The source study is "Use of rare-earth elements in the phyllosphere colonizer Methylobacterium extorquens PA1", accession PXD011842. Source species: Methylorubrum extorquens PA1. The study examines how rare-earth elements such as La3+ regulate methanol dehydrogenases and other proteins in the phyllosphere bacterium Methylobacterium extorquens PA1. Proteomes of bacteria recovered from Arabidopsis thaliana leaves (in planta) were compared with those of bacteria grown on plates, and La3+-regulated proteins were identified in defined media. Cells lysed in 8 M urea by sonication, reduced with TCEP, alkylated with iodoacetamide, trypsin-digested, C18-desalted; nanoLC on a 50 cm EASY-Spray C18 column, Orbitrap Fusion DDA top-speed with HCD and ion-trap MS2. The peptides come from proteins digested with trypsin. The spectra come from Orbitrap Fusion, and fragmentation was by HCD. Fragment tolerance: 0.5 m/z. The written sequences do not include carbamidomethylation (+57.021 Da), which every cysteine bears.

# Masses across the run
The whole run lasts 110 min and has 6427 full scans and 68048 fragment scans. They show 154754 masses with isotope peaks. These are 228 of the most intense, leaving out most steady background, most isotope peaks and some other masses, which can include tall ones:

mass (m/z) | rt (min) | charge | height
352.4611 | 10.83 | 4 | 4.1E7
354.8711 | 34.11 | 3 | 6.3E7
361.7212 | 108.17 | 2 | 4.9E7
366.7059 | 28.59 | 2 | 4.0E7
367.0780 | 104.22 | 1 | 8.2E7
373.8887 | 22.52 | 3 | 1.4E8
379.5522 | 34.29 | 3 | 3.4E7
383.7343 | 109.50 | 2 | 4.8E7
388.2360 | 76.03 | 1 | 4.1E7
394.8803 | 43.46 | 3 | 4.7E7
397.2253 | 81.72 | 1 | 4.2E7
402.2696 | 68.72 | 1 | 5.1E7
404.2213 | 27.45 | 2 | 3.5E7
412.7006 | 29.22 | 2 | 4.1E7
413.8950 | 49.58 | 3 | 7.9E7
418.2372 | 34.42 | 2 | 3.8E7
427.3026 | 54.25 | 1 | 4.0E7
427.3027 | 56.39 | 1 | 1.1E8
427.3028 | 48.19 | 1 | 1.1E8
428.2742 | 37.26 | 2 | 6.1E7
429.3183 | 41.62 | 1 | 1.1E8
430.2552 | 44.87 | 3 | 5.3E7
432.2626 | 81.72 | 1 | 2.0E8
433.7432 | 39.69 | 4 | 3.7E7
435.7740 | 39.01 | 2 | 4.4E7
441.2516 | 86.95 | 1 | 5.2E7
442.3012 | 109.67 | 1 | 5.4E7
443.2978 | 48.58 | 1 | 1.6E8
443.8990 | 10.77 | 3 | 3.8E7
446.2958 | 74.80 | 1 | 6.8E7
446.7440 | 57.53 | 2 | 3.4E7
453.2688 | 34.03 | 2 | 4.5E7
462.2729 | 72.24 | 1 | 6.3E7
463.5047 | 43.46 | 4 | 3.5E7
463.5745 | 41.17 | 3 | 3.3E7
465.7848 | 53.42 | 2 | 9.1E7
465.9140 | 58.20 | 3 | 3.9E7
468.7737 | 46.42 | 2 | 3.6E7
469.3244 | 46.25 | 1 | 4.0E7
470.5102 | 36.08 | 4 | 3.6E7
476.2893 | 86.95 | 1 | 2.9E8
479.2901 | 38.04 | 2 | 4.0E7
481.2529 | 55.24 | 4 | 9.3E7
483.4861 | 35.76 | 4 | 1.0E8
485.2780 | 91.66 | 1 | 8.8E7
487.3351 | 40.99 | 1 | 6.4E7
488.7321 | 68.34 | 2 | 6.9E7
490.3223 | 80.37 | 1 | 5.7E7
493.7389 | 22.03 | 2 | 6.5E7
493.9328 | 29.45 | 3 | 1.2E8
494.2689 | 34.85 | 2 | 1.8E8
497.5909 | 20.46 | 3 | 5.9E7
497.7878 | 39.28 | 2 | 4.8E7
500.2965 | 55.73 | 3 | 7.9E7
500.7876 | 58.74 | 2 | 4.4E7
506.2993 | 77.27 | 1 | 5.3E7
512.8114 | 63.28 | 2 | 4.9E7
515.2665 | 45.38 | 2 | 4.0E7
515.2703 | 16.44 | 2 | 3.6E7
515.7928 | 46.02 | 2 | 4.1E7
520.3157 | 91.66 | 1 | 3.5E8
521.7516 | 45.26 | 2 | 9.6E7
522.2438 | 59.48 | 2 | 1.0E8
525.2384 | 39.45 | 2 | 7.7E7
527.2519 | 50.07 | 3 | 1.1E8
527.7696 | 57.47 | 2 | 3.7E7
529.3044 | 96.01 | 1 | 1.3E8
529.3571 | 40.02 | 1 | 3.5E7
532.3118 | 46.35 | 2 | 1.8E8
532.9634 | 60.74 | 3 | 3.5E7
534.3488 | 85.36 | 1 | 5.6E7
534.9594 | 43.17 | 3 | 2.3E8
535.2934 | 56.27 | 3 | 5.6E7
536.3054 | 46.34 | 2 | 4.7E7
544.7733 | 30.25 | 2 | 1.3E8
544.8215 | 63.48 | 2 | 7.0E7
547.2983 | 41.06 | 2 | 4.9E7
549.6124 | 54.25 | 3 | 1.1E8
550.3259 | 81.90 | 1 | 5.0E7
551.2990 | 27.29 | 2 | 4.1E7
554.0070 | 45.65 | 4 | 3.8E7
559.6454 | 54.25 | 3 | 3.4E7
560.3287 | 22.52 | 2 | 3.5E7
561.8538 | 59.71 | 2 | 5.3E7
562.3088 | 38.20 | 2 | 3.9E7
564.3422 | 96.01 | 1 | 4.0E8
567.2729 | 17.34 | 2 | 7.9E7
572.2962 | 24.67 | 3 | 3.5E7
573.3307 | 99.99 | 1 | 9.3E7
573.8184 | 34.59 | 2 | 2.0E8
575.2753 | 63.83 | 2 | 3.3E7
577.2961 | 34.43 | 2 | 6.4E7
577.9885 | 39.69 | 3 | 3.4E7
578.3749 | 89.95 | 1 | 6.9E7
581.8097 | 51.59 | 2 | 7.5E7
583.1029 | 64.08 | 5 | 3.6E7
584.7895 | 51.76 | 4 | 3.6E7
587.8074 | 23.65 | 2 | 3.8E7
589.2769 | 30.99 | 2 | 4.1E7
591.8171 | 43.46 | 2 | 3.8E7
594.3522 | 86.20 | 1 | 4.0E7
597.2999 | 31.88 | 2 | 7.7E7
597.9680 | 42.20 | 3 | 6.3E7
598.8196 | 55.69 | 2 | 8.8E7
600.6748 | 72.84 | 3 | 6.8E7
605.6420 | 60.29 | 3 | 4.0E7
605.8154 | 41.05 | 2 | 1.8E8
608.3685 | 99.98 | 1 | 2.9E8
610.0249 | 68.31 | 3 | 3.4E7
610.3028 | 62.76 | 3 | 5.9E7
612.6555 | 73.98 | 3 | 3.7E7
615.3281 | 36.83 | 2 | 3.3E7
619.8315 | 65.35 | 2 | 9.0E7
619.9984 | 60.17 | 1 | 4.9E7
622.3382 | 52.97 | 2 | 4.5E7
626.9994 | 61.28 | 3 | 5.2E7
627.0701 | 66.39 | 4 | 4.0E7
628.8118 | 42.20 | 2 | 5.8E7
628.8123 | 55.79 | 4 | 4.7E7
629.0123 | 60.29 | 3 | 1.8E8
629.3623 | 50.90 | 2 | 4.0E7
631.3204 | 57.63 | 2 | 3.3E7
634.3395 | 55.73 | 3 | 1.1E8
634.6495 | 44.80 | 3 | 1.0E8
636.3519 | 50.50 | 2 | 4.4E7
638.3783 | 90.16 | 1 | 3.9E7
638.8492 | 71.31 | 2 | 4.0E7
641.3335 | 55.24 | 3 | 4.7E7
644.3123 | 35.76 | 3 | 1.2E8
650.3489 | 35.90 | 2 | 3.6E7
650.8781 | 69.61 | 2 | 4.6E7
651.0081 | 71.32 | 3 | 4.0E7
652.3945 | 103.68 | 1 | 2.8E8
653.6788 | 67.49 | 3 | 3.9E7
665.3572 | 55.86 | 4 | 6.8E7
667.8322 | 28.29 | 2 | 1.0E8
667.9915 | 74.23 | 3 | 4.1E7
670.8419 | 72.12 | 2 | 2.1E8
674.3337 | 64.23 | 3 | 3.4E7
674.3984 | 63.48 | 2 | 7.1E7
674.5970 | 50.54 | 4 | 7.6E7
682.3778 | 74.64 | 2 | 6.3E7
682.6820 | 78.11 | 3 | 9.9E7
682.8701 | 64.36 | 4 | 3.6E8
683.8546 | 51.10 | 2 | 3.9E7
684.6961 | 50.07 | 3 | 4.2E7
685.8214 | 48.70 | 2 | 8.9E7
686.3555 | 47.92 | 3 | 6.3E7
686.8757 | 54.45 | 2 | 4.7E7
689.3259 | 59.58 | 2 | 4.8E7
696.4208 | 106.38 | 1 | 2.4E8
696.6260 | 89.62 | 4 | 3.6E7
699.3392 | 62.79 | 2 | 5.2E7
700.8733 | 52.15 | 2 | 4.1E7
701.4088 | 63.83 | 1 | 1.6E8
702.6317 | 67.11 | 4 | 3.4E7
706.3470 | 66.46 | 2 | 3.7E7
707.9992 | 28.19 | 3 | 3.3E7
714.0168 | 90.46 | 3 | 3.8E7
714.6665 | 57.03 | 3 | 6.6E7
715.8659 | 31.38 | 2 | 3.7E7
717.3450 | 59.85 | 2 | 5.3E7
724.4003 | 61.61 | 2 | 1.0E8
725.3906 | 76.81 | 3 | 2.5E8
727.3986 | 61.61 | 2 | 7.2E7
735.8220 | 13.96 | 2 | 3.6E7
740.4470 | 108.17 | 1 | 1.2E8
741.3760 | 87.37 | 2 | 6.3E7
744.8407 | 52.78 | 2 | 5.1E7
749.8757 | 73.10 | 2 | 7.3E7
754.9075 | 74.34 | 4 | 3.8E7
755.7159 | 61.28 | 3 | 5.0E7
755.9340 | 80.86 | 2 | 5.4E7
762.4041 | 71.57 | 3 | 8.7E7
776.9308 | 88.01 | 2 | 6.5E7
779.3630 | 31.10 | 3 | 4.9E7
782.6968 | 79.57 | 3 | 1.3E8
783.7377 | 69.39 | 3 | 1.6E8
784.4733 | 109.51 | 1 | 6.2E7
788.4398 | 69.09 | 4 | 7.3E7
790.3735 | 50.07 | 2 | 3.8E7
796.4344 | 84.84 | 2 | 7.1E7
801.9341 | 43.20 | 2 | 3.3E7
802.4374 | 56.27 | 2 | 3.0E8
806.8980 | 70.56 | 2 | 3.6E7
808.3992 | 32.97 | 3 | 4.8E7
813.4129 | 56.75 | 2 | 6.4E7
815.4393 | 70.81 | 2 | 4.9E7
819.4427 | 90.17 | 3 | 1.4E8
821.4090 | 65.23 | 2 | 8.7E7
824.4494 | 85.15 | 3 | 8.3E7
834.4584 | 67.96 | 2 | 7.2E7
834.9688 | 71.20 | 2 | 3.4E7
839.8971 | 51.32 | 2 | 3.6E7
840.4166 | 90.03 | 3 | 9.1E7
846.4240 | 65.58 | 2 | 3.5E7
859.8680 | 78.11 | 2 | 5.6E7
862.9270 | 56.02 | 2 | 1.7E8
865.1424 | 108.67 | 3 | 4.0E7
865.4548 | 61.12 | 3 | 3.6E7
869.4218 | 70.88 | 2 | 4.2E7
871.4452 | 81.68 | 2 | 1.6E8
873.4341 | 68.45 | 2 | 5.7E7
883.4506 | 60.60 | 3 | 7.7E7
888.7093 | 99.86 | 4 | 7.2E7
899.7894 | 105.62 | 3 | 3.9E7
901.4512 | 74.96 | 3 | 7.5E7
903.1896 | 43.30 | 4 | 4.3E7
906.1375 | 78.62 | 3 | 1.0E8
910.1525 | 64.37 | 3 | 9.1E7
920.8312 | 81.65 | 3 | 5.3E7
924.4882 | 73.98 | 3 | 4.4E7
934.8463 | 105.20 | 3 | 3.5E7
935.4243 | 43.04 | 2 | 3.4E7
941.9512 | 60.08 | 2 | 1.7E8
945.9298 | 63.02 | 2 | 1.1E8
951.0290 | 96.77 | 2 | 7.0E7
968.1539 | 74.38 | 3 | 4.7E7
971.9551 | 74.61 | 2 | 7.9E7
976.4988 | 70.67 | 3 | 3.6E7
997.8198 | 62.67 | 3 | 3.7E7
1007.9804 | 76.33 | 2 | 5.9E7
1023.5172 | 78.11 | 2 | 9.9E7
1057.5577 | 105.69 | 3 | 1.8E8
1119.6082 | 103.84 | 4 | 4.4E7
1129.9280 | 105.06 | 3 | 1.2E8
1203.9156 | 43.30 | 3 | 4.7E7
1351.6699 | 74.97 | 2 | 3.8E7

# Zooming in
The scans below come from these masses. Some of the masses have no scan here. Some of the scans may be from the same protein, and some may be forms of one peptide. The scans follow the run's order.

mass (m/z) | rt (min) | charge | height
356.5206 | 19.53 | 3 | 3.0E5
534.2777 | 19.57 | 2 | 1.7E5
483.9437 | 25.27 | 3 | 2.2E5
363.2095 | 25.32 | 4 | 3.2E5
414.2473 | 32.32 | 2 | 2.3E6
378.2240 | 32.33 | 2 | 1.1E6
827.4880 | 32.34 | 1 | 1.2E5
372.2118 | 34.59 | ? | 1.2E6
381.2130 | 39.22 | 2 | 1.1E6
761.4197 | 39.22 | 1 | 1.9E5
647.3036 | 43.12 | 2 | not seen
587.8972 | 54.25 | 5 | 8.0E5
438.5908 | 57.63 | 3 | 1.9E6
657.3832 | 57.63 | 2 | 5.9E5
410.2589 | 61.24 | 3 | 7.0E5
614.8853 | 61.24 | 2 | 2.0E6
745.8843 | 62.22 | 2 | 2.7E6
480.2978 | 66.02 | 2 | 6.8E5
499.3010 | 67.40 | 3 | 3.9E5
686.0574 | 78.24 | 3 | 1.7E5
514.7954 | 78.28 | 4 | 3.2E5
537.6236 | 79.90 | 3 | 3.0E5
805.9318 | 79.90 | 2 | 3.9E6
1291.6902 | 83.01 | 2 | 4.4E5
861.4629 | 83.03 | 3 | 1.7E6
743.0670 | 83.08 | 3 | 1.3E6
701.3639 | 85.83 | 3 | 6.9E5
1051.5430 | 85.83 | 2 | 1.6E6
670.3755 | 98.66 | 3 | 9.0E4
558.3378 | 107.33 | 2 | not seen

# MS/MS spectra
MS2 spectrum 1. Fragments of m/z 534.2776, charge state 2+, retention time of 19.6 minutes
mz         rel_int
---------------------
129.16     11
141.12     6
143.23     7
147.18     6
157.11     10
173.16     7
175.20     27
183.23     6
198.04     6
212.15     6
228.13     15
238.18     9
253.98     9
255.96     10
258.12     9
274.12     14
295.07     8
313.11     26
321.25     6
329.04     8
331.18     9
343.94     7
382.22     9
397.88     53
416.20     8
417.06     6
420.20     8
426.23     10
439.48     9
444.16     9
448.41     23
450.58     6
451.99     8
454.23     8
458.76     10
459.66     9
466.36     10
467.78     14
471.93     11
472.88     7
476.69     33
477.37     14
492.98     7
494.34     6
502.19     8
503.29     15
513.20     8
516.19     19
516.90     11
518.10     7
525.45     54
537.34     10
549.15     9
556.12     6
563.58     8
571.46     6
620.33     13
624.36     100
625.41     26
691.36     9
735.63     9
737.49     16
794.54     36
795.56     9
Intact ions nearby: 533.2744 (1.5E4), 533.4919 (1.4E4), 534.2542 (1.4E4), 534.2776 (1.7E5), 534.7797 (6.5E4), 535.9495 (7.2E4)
Top hit: DGTGLSAYKR
Reliability: 0.99
From: Putative aliphatic sulfonates-binding protein (BK022_23375, A0A1S1NVV9, Methylorubrum extorquens)
Annotation: 157.11 = y1-18, 173.16 = b2, 175.20 = y1, 274.12 = b3, 331.18 = b4, 397.88 = y7^2, 426.23 = b5-18, 448.41 = y8^2 or y3-18, 466.36 = y3, 476.69 = y9^2, 503.29 = a6, 513.20 = b6-18, 525.45 = parent-18^2, 537.34 = y4, 624.36 = y5, 625.41 = y5 13C, 737.49 = y6, 794.54 = y7, 795.56 = y7 13C

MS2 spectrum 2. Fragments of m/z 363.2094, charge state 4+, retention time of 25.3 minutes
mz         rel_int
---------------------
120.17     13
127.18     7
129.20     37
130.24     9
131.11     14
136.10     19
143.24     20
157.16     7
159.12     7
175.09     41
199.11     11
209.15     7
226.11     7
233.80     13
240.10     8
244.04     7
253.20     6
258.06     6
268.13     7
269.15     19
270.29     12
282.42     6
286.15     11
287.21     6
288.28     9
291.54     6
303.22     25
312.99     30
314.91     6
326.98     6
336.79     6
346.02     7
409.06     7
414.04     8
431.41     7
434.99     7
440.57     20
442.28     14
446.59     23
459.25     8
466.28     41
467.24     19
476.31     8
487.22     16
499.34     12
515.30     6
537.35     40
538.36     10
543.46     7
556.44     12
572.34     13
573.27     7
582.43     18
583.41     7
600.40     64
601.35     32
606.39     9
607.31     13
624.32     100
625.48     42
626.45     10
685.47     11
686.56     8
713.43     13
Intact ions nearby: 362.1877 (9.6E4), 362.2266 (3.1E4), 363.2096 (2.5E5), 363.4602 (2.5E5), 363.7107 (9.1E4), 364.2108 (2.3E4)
Compared with scan 1, the neutral mass is about 382.27 Da heavier. The peaks in common include scan 1's y1, y3, y4 and y5. Moved by the same mass: that scan's b4 to 713.43 (b7 here).
Top hit: ILRDGTGLSAYKR
Reliability: 0.99
From: Putative aliphatic sulfonates-binding protein (BK022_23375, A0A1S1NVV9, Methylorubrum extorquens)
Annotation: 136.10 = Imm-Y, 157.16 = y1-18, 175.09 = y1, 199.11 = a2, 209.15 = b2-18, 233.80 = y3^2, 269.15 = y4^2 or b5-18^2, 286.15 = y2-17, 303.22 = y2, 446.59 = y12^3, 466.28 = y3, 537.35 = y4, 538.36 = y4 13C, 606.39 = y5-18, 607.31 = y5-17, 624.32 = y5, 625.48 = y5 13C, 713.43 = b7

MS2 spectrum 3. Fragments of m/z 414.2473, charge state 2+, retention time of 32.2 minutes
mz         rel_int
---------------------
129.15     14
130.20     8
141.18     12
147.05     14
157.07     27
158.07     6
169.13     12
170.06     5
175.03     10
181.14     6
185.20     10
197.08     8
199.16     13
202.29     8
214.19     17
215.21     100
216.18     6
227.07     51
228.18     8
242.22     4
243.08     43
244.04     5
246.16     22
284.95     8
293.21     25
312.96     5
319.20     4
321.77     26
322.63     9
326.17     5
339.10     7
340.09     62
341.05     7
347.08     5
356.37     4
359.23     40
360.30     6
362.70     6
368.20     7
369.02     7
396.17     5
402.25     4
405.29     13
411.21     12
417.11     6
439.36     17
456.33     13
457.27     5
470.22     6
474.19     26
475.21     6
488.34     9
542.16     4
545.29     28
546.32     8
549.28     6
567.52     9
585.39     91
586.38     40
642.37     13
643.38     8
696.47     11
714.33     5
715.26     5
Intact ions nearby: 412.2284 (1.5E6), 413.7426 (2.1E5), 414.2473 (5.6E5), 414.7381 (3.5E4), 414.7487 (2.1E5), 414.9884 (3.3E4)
Top hit: IEPEIVK
Reliability: 0.95
From: Putative aliphatic sulfonates-binding protein (BK022_23375, A0A1S1NVV9, Methylorubrum extorquens)
Annotation: 129.15 = y1-18, 147.05 = y1, 215.21 = a2, 243.08 = b2, 246.16 = y2, 293.21 = y5^2, 340.09 = b3, 359.23 = y3, 360.30 = y3 13C, 405.29 = parent-18^2, 470.22 = y4-18, 488.34 = y4, 585.39 = y5, 586.38 = y5 13C, 714.33 = y6

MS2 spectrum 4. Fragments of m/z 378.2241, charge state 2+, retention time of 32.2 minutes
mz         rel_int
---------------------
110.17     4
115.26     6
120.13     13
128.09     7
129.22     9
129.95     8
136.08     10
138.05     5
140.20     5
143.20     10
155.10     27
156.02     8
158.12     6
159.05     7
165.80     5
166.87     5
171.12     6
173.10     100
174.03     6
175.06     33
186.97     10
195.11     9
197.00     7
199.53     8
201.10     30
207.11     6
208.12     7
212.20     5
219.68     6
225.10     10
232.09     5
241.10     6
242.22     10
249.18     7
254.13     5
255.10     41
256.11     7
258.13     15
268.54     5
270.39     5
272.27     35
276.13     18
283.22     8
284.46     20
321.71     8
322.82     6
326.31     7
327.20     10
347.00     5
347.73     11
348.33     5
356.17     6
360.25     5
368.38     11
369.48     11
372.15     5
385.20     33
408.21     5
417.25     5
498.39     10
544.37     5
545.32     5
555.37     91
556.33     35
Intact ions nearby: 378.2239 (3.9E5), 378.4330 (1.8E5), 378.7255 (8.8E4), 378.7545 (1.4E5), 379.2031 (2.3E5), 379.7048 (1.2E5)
Top hit: AEGLLPR
Reliability: 0.99
From: Putative aliphatic sulfonates-binding protein (BK022_23375, A0A1S1NVV9, Methylorubrum extorquens)
Annotation: 158.12 = y1-17, 173.10 = a2, 175.06 = y1, 201.10 = b2, 254.13 = y2-18, 258.13 = b3, 272.27 = y2, 369.48 = parent-18^2, 385.20 = y3, 498.39 = y4, 555.37 = y5, 556.33 = y5 13C

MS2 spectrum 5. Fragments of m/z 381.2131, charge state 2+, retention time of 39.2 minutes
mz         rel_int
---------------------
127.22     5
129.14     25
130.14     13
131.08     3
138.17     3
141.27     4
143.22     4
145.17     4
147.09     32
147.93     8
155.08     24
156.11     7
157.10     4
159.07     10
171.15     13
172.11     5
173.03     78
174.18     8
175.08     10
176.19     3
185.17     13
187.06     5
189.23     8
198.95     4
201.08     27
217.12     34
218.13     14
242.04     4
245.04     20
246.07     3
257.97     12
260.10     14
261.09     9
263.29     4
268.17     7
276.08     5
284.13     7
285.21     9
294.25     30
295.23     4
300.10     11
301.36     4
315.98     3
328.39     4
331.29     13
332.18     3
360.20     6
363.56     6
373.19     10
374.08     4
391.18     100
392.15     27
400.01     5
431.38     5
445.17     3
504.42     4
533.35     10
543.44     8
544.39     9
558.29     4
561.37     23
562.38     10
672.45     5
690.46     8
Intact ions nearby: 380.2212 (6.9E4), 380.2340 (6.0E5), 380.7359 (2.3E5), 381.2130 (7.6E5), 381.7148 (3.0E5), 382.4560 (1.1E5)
Top hit: AEGLPFK
Reliability: 0.99
From: Putative aliphatic sulfonates-binding protein (BK022_23375, A0A1S1NVV9, Methylorubrum extorquens)
Annotation: 129.14 = y1-18, 147.09 = y1, 173.03 = a2, 201.08 = b2, 257.97 = b3, 294.25 = y2, 373.19 = y3-18, 391.18 = y3, 392.15 = y3 13C, 561.37 = y5, 562.38 = y5 13C, 672.45 = y6-18, 690.46 = y6

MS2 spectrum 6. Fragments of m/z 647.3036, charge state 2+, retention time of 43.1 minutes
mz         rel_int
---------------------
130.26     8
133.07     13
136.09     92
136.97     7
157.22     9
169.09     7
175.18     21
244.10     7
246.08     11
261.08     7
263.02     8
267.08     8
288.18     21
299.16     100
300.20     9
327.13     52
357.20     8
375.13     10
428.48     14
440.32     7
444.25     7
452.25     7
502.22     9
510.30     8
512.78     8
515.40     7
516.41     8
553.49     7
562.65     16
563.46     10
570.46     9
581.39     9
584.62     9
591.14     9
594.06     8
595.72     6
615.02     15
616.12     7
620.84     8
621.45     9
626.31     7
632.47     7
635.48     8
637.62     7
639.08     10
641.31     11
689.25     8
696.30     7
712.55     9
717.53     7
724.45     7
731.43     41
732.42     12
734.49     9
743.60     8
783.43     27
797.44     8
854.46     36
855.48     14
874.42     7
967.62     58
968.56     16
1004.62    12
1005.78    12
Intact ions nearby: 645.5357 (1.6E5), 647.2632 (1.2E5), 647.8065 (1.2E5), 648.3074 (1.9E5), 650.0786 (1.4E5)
Top hit: YYLASDAYAEK
Reliability: 0.99
From: a variant or close relative of Putative aliphatic sulfonates-binding protein (BK022_23375, A0A1S1NVV9, Methylorubrum extorquens)
Annotation: 299.16 = a2, 327.13 = b2, 440.32 = b3, 510.30 = y4, 581.39 = y5, 783.43 = y7, 854.46 = y8, 855.48 = y8 13C, 967.62 = y9, 968.56 = y9 13C

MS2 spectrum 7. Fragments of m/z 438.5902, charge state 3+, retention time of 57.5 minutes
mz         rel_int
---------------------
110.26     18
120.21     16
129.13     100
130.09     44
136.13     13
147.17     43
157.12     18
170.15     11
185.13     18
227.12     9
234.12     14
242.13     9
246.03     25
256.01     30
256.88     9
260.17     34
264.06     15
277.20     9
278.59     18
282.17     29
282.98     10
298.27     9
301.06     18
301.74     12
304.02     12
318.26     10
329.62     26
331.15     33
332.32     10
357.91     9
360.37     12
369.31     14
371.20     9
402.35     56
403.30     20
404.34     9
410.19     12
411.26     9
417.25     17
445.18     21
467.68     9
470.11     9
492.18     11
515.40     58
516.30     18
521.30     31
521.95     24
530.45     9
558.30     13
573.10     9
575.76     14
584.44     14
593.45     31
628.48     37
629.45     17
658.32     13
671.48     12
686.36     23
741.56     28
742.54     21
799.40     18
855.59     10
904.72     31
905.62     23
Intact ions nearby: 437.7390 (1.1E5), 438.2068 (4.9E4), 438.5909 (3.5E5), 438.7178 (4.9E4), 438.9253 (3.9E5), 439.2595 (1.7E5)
Top hit: GAGSHYLLLAALK
Reliability: 0.99
From: Putative aliphatic sulfonates-binding protein (BK022_23375, A0A1S1NVV9, Methylorubrum extorquens)
Annotation: 110.26 = Imm-H, 129.13 = b2, 136.13 = Imm-Y, 147.17 = y1, 260.17 = y2, 331.15 = y3, 402.35 = y4, 403.30 = y4 13C, 410.19 = b5, 515.40 = y5, 516.30 = y5 13C, 521.30 = y9^2, 584.44 = b12^2 or y11-18^2, 593.45 = y11^2, 628.48 = y6, 629.45 = y6 13C, 686.36 = b7, 741.56 = y7, 799.40 = b8, 904.72 = y8, 905.62 = y8 13C

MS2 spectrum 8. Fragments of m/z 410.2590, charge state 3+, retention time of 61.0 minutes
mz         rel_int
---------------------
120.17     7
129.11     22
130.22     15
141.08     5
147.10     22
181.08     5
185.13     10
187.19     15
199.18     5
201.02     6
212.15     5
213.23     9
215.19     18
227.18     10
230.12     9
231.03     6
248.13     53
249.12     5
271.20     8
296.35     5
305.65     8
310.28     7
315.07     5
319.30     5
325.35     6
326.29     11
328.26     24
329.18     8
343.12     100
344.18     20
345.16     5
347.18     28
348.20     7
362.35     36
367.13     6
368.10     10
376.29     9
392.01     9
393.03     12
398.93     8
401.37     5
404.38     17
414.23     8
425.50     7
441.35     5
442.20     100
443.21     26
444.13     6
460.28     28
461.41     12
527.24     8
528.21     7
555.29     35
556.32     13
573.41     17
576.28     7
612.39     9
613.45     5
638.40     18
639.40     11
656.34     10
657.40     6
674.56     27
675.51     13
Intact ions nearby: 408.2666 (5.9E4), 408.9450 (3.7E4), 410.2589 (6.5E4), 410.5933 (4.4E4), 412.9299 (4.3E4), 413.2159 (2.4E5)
Top hit: RADVLTLLVTK
Reliability: 0.99
From: Putative aliphatic sulfonates-binding protein (BK022_23375, A0A1S1NVV9, Methylorubrum extorquens)
Annotation: 129.11 = a1 or y1-18, 147.10 = y1, 230.12 = y2-18, 248.13 = y2, 315.07 = a3, 343.12 = b3, 347.18 = y3, 376.29 = b7-18^2, 404.38 = parent-18^3, 414.23 = a4, 442.20 = b4, 460.28 = y4, 555.29 = b5, 556.32 = b5 13C, 573.41 = y5, 656.34 = b6, 674.56 = y6, 675.51 = y6 13C

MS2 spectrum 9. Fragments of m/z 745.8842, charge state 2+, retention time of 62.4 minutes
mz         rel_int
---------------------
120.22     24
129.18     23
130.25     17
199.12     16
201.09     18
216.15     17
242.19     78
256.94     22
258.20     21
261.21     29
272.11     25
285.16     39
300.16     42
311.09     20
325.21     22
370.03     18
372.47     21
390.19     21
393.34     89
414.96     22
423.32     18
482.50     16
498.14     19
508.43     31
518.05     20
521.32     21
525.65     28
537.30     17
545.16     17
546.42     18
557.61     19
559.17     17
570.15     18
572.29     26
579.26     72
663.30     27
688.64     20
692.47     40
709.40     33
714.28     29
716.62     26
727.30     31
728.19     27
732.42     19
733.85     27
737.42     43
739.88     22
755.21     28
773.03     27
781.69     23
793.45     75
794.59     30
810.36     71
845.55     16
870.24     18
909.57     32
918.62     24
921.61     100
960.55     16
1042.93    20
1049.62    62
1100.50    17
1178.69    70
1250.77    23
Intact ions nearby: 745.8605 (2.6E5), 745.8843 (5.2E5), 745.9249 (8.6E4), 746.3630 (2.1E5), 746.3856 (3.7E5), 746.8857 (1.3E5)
Top hit: AGLAEQQTIADAFR
Reliability: 0.99
From: Putative aliphatic sulfonates-binding protein (BK022_23375, A0A1S1NVV9, Methylorubrum extorquens)
Annotation: 120.22 = Imm-F, 129.18 = b2, 242.19 = b3, 393.34 = y3, 508.43 = y4, 525.65 = y9^2, 579.26 = y5, 692.47 = y6, 793.45 = y7, 794.59 = y7 13C, 921.61 = y8, 1049.62 = y9, 1178.69 = y10

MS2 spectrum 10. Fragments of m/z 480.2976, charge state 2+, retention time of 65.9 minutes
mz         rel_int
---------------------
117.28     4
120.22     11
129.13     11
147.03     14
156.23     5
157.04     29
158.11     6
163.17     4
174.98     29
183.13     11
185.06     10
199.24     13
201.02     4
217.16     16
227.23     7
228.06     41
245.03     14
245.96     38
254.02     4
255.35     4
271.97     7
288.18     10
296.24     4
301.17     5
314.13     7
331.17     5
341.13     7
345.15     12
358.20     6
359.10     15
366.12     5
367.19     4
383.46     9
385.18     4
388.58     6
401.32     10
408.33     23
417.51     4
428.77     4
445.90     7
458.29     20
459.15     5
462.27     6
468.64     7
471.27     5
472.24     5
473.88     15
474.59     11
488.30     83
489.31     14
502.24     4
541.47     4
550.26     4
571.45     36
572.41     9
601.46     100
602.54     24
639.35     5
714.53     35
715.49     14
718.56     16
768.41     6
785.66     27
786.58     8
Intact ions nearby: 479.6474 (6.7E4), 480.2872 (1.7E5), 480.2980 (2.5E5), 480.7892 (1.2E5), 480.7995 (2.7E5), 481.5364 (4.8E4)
Top hit: SSALISLLR
Reliability: 0.99
From: Putative aliphatic sulfonates-binding protein (BK022_23375, A0A1S1NVV9, Methylorubrum extorquens)
Annotation: 147.03 = a2, 157.04 = b2-18 or y1-18, 174.98 = b2 or y1, 228.06 = b3-18, 245.96 = b3, 288.18 = y2, 331.17 = a4, 341.13 = b4-18, 359.10 = b4, 401.32 = y3, 488.30 = y4, 489.31 = y4 13C, 601.46 = y5, 602.54 = y5 13C, 714.53 = y6, 715.49 = y6 13C, 785.66 = y7 or b8

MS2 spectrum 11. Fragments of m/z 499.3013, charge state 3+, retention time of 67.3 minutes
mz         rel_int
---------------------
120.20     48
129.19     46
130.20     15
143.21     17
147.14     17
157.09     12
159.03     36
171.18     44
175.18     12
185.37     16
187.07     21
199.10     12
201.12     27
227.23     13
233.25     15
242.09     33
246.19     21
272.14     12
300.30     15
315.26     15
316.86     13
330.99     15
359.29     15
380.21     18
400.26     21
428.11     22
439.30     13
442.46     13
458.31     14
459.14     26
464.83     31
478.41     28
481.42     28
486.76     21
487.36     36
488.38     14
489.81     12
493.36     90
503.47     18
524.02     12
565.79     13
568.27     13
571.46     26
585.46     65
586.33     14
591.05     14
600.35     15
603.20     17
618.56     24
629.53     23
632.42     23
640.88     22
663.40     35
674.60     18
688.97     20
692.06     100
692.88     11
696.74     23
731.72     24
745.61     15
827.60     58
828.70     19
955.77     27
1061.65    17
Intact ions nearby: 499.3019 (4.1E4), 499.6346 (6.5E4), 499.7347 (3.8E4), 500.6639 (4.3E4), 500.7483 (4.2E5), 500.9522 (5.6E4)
Against scan 3, this peptide measures about 668.40 Da heavier. Shared peaks include scan 3's y1, y2, y3, y4 and y5.
Top hit: LGALWKIEPEIVK
Reliability: 0.99
From: Putative aliphatic sulfonates-binding protein (BK022_23375, A0A1S1NVV9, Methylorubrum extorquens)
Annotation: 129.19 = y1-18, 143.21 = a2, 147.14 = y1, 159.03 = Imm-W, 171.18 = b2, 242.09 = b3, 246.19 = y2, 359.29 = y3, 478.41 = y8^2, 488.38 = y4, 493.36 = parent-18^3, 571.46 = y9^2, 585.46 = y5, 586.33 = y5 13C, 663.40 = y11^2, 692.06 = y12^2, 827.60 = y7, 828.70 = y7 13C, 955.77 = y8

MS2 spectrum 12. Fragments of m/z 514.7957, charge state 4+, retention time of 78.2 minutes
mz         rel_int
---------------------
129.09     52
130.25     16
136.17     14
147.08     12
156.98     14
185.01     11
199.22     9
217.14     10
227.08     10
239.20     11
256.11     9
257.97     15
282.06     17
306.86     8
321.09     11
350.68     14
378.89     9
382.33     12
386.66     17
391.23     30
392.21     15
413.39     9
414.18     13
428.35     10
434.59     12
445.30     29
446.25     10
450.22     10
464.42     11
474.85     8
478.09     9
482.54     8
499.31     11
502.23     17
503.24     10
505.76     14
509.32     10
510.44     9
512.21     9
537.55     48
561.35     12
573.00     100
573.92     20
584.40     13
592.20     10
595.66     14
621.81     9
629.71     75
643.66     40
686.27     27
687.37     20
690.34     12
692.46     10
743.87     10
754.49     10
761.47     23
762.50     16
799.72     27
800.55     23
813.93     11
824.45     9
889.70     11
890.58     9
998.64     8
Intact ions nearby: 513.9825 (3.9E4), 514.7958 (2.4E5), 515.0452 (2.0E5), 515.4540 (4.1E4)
Relative to scan 5, this peptide measures about 1294.74 Da heavier. Recurring here: scan 5's y1, y3, y5 and y6.
Top hit: GAGSHYLLLAALKAEGLPFK
Reliability: 0.99
From: Putative aliphatic sulfonates-binding protein (BK022_23375, A0A1S1NVV9, Methylorubrum extorquens)
Annotation: 129.09 = b2, 136.17 = Imm-Y, 147.08 = y1, 391.23 = y3, 537.55 = y10^2, 561.35 = y5, 573.00 = y11^2, 584.40 = b12^2, 629.71 = y12^2, 643.66 = y18^3, 686.27 = b7 or y13^2, 690.34 = y6, 761.47 = y7, 824.45 = y15^2 or b17-18^2, 889.70 = y8

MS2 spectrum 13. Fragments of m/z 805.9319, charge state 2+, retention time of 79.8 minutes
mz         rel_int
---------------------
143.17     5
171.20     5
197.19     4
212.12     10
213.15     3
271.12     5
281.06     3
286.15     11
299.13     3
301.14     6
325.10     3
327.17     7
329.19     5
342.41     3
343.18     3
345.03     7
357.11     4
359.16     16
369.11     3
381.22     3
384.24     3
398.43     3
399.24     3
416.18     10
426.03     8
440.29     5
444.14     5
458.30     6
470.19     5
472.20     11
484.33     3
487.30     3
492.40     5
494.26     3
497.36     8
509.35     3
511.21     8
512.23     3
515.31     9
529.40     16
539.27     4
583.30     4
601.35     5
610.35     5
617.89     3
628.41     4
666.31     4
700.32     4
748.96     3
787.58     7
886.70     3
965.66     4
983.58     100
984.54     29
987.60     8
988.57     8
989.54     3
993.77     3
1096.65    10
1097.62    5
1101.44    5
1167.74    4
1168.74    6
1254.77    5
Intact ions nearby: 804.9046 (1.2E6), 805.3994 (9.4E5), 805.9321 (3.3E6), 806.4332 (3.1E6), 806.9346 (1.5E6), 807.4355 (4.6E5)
Top hit: AVDASALPVWELPSR
Reliability: 0.99
From: Putative aliphatic sulfonates-binding protein (BK022_23375, A0A1S1NVV9, Methylorubrum extorquens)
Annotation: 143.17 = a2, 171.20 = b2, 286.15 = b3, 329.19 = a4, 357.11 = b4, 359.16 = y3, 416.18 = a5, 472.20 = y4, 487.30 = a6, 492.40 = y8^2, 497.36 = b6-18, 515.31 = b6, 583.30 = y5-18, 601.35 = y5, 610.35 = b7-18, 628.41 = b7, 787.58 = y6, 983.58 = y8, 984.54 = y8 13C, 1096.65 = y9, 1097.62 = y9 13C, 1167.74 = y10, 1254.77 = y11

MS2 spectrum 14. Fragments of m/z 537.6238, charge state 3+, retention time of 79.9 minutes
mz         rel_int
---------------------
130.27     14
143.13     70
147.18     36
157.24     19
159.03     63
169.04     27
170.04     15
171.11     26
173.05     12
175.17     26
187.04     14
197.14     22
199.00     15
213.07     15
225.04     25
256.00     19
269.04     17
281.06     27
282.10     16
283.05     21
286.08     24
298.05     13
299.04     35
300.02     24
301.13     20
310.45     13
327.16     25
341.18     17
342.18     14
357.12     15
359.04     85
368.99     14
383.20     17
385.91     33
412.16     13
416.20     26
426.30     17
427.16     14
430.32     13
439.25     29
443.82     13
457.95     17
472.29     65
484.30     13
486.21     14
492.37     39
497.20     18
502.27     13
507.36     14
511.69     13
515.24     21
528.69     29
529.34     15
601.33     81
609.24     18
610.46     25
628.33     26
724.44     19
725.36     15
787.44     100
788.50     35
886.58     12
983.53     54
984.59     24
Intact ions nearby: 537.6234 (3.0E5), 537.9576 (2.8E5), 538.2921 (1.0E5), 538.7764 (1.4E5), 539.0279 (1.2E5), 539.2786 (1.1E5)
The same neutral mass as scan 13, at another charge and at about the same time. The peaks in common include scan 13's b6, b7, y3, y4, y5, y6, y8 and y8^2.
Top hit: AVDASALPVWELPSR
Reliability: 0.99
From: Putative aliphatic sulfonates-binding protein (BK022_23375, A0A1S1NVV9, Methylorubrum extorquens)
Annotation: 143.13 = a2, 159.03 = Imm-W, 171.11 = b2, 175.17 = y1, 286.08 = b3, 341.18 = y3-18, 357.12 = b4, 359.04 = y3, 416.20 = a5, 443.82 = y7^2, 472.29 = y4, 492.37 = y8^2, 497.20 = b6-18, 515.24 = b6, 601.33 = y5, 628.33 = b7, 787.44 = y6, 788.50 = y6 13C, 886.58 = y7, 983.53 = y8, 984.59 = y8 13C

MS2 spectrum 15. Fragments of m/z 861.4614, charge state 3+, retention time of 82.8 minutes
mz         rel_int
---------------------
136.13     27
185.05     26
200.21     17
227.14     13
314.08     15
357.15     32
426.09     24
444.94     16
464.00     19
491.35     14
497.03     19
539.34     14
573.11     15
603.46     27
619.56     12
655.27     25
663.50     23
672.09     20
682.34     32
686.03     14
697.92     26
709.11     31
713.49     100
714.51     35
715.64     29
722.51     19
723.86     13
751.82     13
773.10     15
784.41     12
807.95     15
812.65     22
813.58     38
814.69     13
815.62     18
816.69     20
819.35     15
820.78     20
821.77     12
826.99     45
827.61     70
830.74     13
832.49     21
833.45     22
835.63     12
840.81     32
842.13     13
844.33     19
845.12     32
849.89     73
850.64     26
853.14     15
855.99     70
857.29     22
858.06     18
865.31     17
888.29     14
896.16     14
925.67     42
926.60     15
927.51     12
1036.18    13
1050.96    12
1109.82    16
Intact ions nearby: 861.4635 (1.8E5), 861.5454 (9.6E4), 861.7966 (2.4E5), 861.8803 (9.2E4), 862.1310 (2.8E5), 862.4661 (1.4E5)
Top hit: ITYIAQEAASPEAQAILVPGDSPLK
Reliability: 0.90
From: Putative aliphatic sulfonates-binding protein (BK022_23375, A0A1S1NVV9, Methylorubrum extorquens) (or a close relative)
Annotation: 136.13 = Imm-Y, 357.15 = y3 or y7^2, 491.35 = b4, 619.56 = y12^2, 655.27 = y13^2, 713.49 = y7, 714.51 = y7 13C, 773.10 = b15^2, 812.65 = y8, 819.35 = b7, 925.67 = y9, 926.60 = y9 13C, 1109.82 = y11

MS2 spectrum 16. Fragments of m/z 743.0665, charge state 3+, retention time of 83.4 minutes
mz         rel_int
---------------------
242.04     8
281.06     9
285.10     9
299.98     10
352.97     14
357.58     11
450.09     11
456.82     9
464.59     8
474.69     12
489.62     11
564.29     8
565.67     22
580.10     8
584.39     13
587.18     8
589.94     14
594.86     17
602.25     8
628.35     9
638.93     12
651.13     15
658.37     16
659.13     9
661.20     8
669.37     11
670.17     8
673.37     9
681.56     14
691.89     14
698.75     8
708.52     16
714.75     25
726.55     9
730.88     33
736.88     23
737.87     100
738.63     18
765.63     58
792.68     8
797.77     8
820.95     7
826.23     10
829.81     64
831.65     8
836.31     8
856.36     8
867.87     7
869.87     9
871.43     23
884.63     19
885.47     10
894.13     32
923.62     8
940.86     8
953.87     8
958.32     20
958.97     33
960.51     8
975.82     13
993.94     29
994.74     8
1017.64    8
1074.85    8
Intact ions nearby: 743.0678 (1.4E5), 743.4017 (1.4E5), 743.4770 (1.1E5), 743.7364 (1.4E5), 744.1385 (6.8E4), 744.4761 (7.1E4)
Top hit: AGLAEQQTIADAFRAEGLLPR
Reliability: 0.90
From: Putative aliphatic sulfonates-binding protein (BK022_23375, A0A1S1NVV9, Methylorubrum extorquens)
Annotation: 242.04 = b3, 565.67 = y10^2, 658.37 = y12^2, 736.88 = b14^2, 765.63 = y14^2, 829.81 = y15^2, 856.36 = b17-18^2, 958.32 = y17^2, 993.94 = y18^2

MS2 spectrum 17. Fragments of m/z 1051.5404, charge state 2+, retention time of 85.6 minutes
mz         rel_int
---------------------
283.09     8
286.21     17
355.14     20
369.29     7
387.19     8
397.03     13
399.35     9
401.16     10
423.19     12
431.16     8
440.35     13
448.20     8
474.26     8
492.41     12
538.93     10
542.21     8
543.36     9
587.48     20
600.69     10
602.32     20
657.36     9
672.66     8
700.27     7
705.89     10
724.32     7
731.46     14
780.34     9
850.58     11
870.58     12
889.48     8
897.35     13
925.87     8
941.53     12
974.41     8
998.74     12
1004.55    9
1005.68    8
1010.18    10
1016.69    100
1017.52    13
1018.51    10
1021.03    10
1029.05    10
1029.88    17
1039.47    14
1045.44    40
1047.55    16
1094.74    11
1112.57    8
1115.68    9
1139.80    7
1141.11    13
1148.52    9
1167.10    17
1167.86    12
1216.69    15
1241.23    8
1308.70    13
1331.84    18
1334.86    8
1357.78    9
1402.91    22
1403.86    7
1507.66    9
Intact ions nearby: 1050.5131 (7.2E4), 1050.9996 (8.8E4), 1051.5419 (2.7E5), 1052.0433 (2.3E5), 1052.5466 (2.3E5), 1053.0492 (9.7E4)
Top hit: IDVSADVADTVPVFAQAANAK
Reliability: 0.90
From: Putative aliphatic sulfonates-binding protein (BK022_23375, A0A1S1NVV9, Methylorubrum extorquens)
Annotation: 387.19 = a4, 474.26 = y5, 602.32 = y6, 700.27 = b7, 1016.69 = y10, 1017.52 = y10 13C, 1115.68 = y11, 1216.69 = y12, 1331.84 = y13, 1402.91 = y14, 1403.86 = y14 13C

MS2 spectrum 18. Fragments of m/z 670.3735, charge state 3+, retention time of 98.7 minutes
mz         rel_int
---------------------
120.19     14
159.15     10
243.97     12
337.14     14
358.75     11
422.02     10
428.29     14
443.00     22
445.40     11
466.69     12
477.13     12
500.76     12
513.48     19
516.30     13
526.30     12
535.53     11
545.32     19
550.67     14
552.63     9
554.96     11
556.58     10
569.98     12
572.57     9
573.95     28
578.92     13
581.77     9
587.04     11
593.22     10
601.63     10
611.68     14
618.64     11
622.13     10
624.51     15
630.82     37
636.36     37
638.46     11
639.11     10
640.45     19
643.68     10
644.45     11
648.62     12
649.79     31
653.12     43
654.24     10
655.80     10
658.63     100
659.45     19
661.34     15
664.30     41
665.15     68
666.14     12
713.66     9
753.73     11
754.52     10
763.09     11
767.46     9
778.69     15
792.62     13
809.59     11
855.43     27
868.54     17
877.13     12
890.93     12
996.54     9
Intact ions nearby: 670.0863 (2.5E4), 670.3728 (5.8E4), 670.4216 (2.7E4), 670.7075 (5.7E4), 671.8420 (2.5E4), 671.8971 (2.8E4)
Top hit: no reliable match

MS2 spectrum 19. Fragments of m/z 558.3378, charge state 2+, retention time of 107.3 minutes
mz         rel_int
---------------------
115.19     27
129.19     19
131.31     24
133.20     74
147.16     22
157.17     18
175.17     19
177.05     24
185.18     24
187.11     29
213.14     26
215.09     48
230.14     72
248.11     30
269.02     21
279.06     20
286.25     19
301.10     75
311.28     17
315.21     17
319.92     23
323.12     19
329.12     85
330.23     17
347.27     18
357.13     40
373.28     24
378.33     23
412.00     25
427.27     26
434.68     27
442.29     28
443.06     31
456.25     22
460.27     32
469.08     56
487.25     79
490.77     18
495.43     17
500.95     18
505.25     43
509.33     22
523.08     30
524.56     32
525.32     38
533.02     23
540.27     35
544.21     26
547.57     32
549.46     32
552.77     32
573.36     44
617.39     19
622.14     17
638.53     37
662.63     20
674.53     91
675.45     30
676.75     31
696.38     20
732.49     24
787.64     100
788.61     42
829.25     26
Compared with scan 8, the neutral mass is about 113.09 Da lighter. Recurring here: scan 8's y1, y2, y3, y4, y5 and y6. Shifted by that mass: scan 8's b3 to 230.14 (b2 here), b4 to 329.12 (b3 here).
Top hit: (carb)-ADVLTLLVTK
Reliability: 0.80
From: Putative aliphatic sulfonates-binding protein (BK022_23375, A0A1S1NVV9, Methylorubrum extorquens), if the peptide is right
Annotation: 147.16 = y1, 230.14 = b2, 248.11 = y2, 301.10 = a3, 329.12 = b3, 347.27 = y3, 442.29 = b4 or y4-18, 460.27 = y4, 549.46 = parent-18^2, 573.36 = y5, 674.53 = y6, 675.45 = y6 13C, 787.64 = y7, 788.61 = y7 13C

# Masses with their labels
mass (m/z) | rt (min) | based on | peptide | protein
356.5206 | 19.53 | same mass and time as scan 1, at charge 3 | DGTGLSAYKR | Putative aliphatic sulfonates-binding protein (A0A1S1NVV9)
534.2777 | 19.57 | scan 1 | DGTGLSAYKR | Putative aliphatic sulfonates-binding protein (A0A1S1NVV9)
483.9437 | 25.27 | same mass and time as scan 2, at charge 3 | ILRDGTGLSAYKR | Putative aliphatic sulfonates-binding protein (A0A1S1NVV9)
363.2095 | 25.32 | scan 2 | ILRDGTGLSAYKR | Putative aliphatic sulfonates-binding protein (A0A1S1NVV9)
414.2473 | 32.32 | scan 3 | IEPEIVK | Putative aliphatic sulfonates-binding protein (A0A1S1NVV9)
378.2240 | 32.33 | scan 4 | AEGLLPR | Putative aliphatic sulfonates-binding protein (A0A1S1NVV9)
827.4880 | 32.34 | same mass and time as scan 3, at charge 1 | IEPEIVK | Putative aliphatic sulfonates-binding protein (A0A1S1NVV9)
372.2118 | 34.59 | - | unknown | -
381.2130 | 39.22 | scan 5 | AEGLPFK | Putative aliphatic sulfonates-binding protein (A0A1S1NVV9)
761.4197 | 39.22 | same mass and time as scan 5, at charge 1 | AEGLPFK | Putative aliphatic sulfonates-binding protein (A0A1S1NVV9)
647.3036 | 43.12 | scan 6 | YYLASDAYAEK | a variant or close relative of Putative aliphatic sulfonates-binding protein (A0A1S1NVV9)
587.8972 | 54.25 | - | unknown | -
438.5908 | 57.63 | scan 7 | GAGSHYLLLAALK | Putative aliphatic sulfonates-binding protein (A0A1S1NVV9)
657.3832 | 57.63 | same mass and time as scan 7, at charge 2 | GAGSHYLLLAALK | Putative aliphatic sulfonates-binding protein (A0A1S1NVV9)
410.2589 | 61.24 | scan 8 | RADVLTLLVTK | Putative aliphatic sulfonates-binding protein (A0A1S1NVV9)
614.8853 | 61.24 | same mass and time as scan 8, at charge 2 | RADVLTLLVTK | Putative aliphatic sulfonates-binding protein (A0A1S1NVV9)
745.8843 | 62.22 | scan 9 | AGLAEQQTIADAFR | Putative aliphatic sulfonates-binding protein (A0A1S1NVV9)
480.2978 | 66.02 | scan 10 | SSALISLLR | Putative aliphatic sulfonates-binding protein (A0A1S1NVV9)
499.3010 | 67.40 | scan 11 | LGALWKIEPEIVK | Putative aliphatic sulfonates-binding protein (A0A1S1NVV9)
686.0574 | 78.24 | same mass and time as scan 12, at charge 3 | GAGSHYLLLAALKAEGLPFK | Putative aliphatic sulfonates-binding protein (A0A1S1NVV9)
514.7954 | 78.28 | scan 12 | GAGSHYLLLAALKAEGLPFK | Putative aliphatic sulfonates-binding protein (A0A1S1NVV9)
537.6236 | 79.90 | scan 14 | AVDASALPVWELPSR | Putative aliphatic sulfonates-binding protein (A0A1S1NVV9)
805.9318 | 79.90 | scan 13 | AVDASALPVWELPSR | Putative aliphatic sulfonates-binding protein (A0A1S1NVV9)
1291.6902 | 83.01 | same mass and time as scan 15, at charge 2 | ITYIAQEAASPEAQAILVPGDSPLK | Putative aliphatic sulfonates-binding protein (A0A1S1NVV9) (or a close relative)
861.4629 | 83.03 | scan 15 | ITYIAQEAASPEAQAILVPGDSPLK | Putative aliphatic sulfonates-binding protein (A0A1S1NVV9) (or a close relative)
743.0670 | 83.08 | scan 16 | AGLAEQQTIADAFRAEGLLPR | Putative aliphatic sulfonates-binding protein (A0A1S1NVV9)
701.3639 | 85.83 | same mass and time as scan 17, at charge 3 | IDVSADVADTVPVFAQAANAK | Putative aliphatic sulfonates-binding protein (A0A1S1NVV9)
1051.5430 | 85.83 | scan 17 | IDVSADVADTVPVFAQAANAK | Putative aliphatic sulfonates-binding protein (A0A1S1NVV9)
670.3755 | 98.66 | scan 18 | unknown | -
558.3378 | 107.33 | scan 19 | (carb)-ADVLTLLVTK (uncertain) | Putative aliphatic sulfonates-binding protein (A0A1S1NVV9), if the peptide is right

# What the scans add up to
- Scans 1, 2, 3, 4, 5, 6, 7, 8, 9, 10, 11, 12, 13, 14, 15, 16 and 17: 16 peptides of Putative aliphatic sulfonates-binding protein (BK022_23375, A0A1S1NVV9, Methylorubrum extorquens) or of its close relatives. Scan 19 may belong here too.